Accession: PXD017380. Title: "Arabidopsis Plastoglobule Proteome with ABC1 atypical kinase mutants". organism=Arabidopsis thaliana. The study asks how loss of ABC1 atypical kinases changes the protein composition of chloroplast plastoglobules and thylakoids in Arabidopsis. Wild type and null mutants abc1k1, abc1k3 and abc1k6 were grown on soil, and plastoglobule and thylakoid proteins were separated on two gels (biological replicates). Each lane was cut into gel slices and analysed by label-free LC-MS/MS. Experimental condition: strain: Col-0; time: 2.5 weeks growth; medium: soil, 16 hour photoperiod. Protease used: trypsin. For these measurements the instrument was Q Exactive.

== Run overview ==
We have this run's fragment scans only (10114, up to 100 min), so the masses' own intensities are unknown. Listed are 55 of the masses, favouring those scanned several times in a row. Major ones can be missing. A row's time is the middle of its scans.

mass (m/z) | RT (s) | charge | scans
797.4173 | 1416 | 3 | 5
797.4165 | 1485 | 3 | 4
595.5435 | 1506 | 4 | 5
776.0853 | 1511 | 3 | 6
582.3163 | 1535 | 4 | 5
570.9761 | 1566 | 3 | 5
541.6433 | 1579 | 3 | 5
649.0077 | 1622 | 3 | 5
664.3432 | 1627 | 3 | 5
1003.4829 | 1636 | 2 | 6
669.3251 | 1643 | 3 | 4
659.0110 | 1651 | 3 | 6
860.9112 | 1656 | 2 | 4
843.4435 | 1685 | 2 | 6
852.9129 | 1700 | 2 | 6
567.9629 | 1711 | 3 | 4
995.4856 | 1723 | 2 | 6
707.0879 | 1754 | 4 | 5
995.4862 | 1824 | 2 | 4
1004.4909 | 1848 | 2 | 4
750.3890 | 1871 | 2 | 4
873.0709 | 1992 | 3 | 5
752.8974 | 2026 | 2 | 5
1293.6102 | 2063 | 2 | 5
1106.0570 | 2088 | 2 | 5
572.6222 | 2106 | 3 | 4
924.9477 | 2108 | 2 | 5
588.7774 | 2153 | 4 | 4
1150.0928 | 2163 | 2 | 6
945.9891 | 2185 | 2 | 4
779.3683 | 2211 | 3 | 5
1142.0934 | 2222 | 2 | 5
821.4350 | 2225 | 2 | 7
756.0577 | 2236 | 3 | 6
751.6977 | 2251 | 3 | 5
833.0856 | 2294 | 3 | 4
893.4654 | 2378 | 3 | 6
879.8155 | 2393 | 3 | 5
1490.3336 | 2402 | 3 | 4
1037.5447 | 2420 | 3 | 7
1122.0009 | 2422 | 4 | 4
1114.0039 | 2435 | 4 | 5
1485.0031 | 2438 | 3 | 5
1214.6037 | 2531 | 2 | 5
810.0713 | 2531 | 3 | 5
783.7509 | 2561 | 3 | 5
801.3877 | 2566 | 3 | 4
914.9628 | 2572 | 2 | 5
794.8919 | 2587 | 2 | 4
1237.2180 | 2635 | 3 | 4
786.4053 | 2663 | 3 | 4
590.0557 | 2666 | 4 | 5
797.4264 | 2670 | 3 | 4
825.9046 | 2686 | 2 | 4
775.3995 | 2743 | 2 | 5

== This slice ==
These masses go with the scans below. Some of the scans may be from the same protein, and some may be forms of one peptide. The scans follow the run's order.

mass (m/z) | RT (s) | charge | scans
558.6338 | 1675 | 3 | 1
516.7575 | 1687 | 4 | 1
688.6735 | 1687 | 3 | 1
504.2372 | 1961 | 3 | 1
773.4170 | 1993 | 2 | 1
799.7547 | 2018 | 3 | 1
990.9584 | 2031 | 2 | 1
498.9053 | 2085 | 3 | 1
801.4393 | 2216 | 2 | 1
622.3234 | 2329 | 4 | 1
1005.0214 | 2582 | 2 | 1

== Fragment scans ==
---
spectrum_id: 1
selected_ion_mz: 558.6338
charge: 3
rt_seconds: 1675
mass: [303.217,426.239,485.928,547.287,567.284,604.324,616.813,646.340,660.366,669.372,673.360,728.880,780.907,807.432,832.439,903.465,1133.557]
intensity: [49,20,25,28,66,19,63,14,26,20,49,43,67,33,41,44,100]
Annotation:
1133.557  y10
780.907  y14++
567.284  y10++
616.813  y11++
673.360  y12++
903.465  y8
728.880  b13++
832.439  y7
669.372  y6
426.239  y4
Candidate sequences: {"LSQLVTEAYKDAHAK": "99%"}

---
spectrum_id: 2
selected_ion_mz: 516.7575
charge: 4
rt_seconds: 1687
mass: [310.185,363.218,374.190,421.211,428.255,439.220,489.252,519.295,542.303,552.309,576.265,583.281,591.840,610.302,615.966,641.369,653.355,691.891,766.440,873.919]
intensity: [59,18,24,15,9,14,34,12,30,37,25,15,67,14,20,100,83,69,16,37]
Annotation:
653.355  y5
873.919  y14++
552.309  y4
615.966  y15+++
766.440  y6
421.211  y3-H2O
439.220  y3
Candidate sequences: {"FAVDEHNKNENLTLEYK": "90%"}

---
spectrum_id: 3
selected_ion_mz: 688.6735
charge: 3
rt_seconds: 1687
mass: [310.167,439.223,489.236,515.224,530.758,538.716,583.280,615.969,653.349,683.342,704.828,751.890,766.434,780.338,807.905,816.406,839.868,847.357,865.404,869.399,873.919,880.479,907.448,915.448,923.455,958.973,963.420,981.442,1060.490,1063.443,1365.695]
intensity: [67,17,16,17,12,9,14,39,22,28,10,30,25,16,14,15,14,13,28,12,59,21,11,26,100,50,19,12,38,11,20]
The same neutral mass as scan 2, at another charge and at about the same time. Recurring here: scan 2's y3, y5, y6, y14++ and y15+++.
Annotation:
923.455  y15++
873.919  y14++
958.973  y16++
615.969  y15+++
751.890  y12++
865.404  y14-NH3++
766.434  y6
653.349  y5
880.479  y7
1365.695  y11
439.223  y3
816.406  y13++
869.399  b15-NH3++
Candidate sequences: {"FAVDEHNKNENLTLEYK": "99%"}

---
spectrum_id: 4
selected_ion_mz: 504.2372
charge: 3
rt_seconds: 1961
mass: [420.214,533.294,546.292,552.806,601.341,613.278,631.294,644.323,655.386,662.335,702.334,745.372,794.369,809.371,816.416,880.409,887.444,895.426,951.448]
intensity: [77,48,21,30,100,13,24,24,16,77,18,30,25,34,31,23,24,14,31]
Annotation:
420.214  y4
662.335  y6
533.294  y5
809.371  y7
816.416  y8-CH4SO
951.448  y9
745.372  y7-CH4SO
644.323  y6-H2O
631.294  b6
887.444  y9-CH4SO
880.409  y8
702.334  b7
613.278  b6-H2O
Candidate sequences: {"TDITEAAM(ox)ELGSEK": "90%"}

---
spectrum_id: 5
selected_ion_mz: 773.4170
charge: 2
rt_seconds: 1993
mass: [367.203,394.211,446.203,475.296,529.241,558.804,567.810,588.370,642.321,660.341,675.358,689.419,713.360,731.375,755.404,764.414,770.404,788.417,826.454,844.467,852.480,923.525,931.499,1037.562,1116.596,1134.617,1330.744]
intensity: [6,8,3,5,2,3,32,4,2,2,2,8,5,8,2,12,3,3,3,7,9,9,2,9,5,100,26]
Annotation:
1134.617  y11
567.810  y11++
1330.744  y13
764.414  parent-H2O++
1037.562  y10
852.480  y8
923.525  y9
394.211  b4-H2O
689.419  y7
475.296  y5
1116.596  y11-H2O
588.370  y6
558.804  y11-H2O++
446.203  int. PNAY
642.321  int. PVPNAY
Candidate sequences: {"QSPVPNAYTLAISGK": "99%"}

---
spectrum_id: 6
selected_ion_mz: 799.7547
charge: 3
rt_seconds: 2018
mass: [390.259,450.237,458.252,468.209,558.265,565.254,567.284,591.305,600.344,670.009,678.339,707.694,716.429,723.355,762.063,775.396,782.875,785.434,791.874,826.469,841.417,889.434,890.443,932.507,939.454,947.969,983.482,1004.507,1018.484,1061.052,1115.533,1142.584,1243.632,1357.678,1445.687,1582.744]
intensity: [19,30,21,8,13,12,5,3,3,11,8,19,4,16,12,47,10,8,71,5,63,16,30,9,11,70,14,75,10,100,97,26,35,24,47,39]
Annotation:
1061.052  y19++
1115.533  y10
1004.507  y18++
791.874  y14++
947.969  y17++
841.417  y15++
1445.687  y13
775.396  y7
1582.744  y14
1243.632  y11
450.237  y4
1142.584  y20++
889.434  y8
723.355  y13++
558.265  y10++
565.254  y5
670.009  y18+++
939.454  y17-NH3++
1018.484  y9
782.875  y14-H2O++
678.339  y6
716.429  b6
600.344  b5-NH3
Candidate sequences: {"LYLLNVVHSDKPENPLDSSTR": "99%"}

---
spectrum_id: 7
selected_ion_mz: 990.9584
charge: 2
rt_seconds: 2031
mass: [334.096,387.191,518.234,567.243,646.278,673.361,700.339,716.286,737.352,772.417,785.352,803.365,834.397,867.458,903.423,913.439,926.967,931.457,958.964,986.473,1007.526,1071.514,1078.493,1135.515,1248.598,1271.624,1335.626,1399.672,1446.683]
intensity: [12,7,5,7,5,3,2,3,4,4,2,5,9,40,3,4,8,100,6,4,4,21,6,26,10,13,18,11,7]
Annotation:
931.457  y9
867.458  y9-CH4SO
1135.515  y11
1071.514  y11-CH4SO
1335.626  y13
1271.624  y13-CH4SO
1248.598  y12
834.397  y8
567.243  y5
1446.683  y14-NH3
1078.493  y10
958.964  parent-CH4SO++
646.278  b6
518.234  b5
737.352  y7
913.439  y9-H2O
903.423  b9
716.286  b7-NH3
Candidate sequences: {"MSDLAQSLGM(ox)PPGLSEGM(ox)K": "99%"}

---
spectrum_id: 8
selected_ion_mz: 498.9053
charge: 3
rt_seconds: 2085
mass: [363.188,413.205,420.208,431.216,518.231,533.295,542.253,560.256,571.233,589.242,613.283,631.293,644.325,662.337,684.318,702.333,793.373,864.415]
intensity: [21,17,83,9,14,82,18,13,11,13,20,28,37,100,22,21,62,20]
Relative to scan 4, the neutral mass is about 16.00 Da lighter. The peaks in common include that scan's b6, b7, y4, y5 and y6. Moved by the same mass: scan 4's y7 to 793.373, y8 to 864.415.
Annotation:
662.337  y6
420.208  y4
533.295  y5
793.373  y7
644.325  y6-H2O
631.293  b6
684.318  b7-H2O
363.188  y3
702.333  b7
613.283  b6-H2O
864.415  y8
542.253  b5-H2O
413.205  b4-H2O
560.256  b5
431.216  b4
Candidate sequences: {"TDITEAAMELGSEK": "99%"}

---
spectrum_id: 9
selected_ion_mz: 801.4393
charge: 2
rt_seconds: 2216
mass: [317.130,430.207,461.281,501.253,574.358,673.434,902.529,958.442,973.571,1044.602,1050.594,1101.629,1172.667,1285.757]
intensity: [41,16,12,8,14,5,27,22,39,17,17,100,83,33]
Annotation:
1101.629  y13
1172.667  y14
317.130  b3
973.571  y11
1285.757  y15
902.529  y10
1044.602  y12
430.207  b4
574.358  y6
461.281  y5
501.253  b5
673.434  y7
Candidate sequences: {"NAMLAGAATGAVLSAVGK": "99%"}

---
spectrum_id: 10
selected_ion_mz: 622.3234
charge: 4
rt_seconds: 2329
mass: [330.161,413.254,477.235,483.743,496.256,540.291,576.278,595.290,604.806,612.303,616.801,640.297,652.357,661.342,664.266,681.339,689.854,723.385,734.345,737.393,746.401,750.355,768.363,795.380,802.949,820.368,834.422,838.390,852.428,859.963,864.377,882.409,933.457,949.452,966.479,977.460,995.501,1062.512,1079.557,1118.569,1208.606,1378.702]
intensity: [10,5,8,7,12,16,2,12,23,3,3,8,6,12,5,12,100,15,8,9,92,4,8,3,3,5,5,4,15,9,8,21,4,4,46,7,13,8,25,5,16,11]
Annotation:
689.854  y12++
746.401  y13++
966.479  y8
1079.557  y9
604.806  y10++
882.409  b7
1208.606  y10
540.291  y9++
723.385  y6
852.428  y7
995.501  b8
681.339  y12-NH3++
661.342  y11++
496.256  y4
1378.702  y12
330.161  b3
737.393  y13-H2O++
859.963  y15++
768.363  b6
1062.512  y9-NH3
640.297  b5
477.235  b4
864.377  b7-H2O
483.743  y8++
977.460  b8-H2O
652.357  y5
834.422  y7-H2O
750.355  b6-H2O
949.452  y8-NH3
612.303  a5
802.949  y14++
Candidate sequences: {"SLEFYQNILGLEINEARPHDK": "99%"}

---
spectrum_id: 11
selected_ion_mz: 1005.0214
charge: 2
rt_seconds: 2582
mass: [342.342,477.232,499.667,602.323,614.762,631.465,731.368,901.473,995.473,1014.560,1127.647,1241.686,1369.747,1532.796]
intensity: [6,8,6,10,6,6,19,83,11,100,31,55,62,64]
Compared with scan 10, the neutral mass is about 477.24 Da lighter. Shared peaks include scan 10's b4. Moved by the same mass: that scan's y9 to 602.323 (y5 here), y10 to 731.368 (y6 here), y12 to 901.473 (y8 here).
Annotation:
1014.560  y9
901.473  y8
1532.796  y13
1369.747  y12
1241.686  y11
1127.647  y10
731.368  y6
995.473  b8
602.323  y5
477.232  b4
Candidate sequences: {"SLEFYQNILGLEINEAR": "99%"}

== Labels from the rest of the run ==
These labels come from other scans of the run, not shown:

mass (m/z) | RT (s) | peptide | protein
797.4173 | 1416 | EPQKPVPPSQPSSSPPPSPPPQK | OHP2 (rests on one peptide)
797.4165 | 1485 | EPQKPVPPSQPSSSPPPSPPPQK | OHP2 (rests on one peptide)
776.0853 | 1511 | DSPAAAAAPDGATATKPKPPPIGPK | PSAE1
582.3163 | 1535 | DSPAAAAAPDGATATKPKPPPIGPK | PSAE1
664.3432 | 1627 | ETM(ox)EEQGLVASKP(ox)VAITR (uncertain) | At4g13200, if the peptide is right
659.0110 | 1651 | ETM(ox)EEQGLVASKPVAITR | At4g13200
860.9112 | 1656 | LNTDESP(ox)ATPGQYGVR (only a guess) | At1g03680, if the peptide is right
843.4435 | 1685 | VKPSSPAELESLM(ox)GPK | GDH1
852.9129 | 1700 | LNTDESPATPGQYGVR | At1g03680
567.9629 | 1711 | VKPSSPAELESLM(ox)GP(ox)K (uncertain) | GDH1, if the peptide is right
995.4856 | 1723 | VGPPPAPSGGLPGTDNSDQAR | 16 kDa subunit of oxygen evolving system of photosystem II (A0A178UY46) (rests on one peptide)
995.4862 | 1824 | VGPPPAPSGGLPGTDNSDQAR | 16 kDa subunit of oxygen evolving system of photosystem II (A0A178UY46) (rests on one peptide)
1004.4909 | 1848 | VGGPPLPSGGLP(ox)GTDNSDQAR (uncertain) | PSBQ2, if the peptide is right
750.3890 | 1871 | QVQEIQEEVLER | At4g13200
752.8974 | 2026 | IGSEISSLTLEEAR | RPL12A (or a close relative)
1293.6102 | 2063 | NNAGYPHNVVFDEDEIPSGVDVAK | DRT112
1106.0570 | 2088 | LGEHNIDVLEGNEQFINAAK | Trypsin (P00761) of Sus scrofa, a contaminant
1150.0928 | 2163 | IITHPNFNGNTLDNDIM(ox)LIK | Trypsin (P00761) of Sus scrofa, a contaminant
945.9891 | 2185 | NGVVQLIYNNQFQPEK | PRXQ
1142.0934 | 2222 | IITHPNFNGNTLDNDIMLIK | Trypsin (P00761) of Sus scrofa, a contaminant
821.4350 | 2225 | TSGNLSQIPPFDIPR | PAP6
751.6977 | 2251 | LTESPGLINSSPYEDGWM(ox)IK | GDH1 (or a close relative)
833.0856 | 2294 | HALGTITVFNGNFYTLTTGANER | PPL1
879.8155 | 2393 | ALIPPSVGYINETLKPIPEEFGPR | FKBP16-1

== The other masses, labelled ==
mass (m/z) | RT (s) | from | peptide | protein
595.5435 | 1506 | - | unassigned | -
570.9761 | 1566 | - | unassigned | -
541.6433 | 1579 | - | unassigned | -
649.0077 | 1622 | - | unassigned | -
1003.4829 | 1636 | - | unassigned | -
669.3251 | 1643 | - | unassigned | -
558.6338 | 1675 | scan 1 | LSQLVTEAYKDAHAK | STIC2
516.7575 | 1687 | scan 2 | FAVDEHNKNENLTLEYK | CYS1
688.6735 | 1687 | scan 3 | FAVDEHNKNENLTLEYK | CYS1
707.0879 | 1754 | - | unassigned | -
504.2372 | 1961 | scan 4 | TDITEAAM(ox)ELGSEK | STIC2
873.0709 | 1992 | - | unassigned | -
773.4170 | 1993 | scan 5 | QSPVPNAYTLAISGK | PGM48
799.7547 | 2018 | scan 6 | LYLLNVVHSDKPENPLDSSTR | PPD2
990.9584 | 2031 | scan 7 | MSDLAQSLGM(ox)PPGLSEGM(ox)K | STIC2
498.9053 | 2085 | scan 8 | TDITEAAMELGSEK | STIC2
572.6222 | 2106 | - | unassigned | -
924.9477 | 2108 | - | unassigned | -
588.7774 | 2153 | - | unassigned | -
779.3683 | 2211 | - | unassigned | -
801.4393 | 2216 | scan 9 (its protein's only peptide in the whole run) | NAMLAGAATGAVLSAVGK | OEP161 (rests on one peptide)
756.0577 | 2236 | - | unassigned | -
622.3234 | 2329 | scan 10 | SLEFYQNILGLEINEARPHDK | GLXI-LIKE
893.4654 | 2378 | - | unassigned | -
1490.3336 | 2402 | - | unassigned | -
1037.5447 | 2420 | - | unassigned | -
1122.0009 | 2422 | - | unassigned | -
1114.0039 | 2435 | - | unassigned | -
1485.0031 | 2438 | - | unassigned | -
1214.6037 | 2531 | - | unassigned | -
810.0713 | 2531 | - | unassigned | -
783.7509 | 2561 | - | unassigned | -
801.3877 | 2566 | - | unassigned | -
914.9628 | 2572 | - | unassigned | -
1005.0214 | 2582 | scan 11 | SLEFYQNILGLEINEAR | GLXI-LIKE
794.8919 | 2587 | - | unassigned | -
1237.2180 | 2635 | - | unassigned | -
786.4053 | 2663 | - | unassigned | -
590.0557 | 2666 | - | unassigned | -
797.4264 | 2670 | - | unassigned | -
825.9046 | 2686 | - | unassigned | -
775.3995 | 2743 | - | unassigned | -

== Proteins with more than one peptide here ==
- Scans 1, 4, 7 and 8: 3 peptides of Nucleoid-associated protein At2g24020, chloroplastic (STIC2, O82230). These scans cover residues 127-155 and 164-182 of its 182 residues.
- Scans 10 and 11: 2 peptides of At5g57040 (GLXI-LIKE, Q9LTR8). These scans cover residues 92-112 of its 197 residues.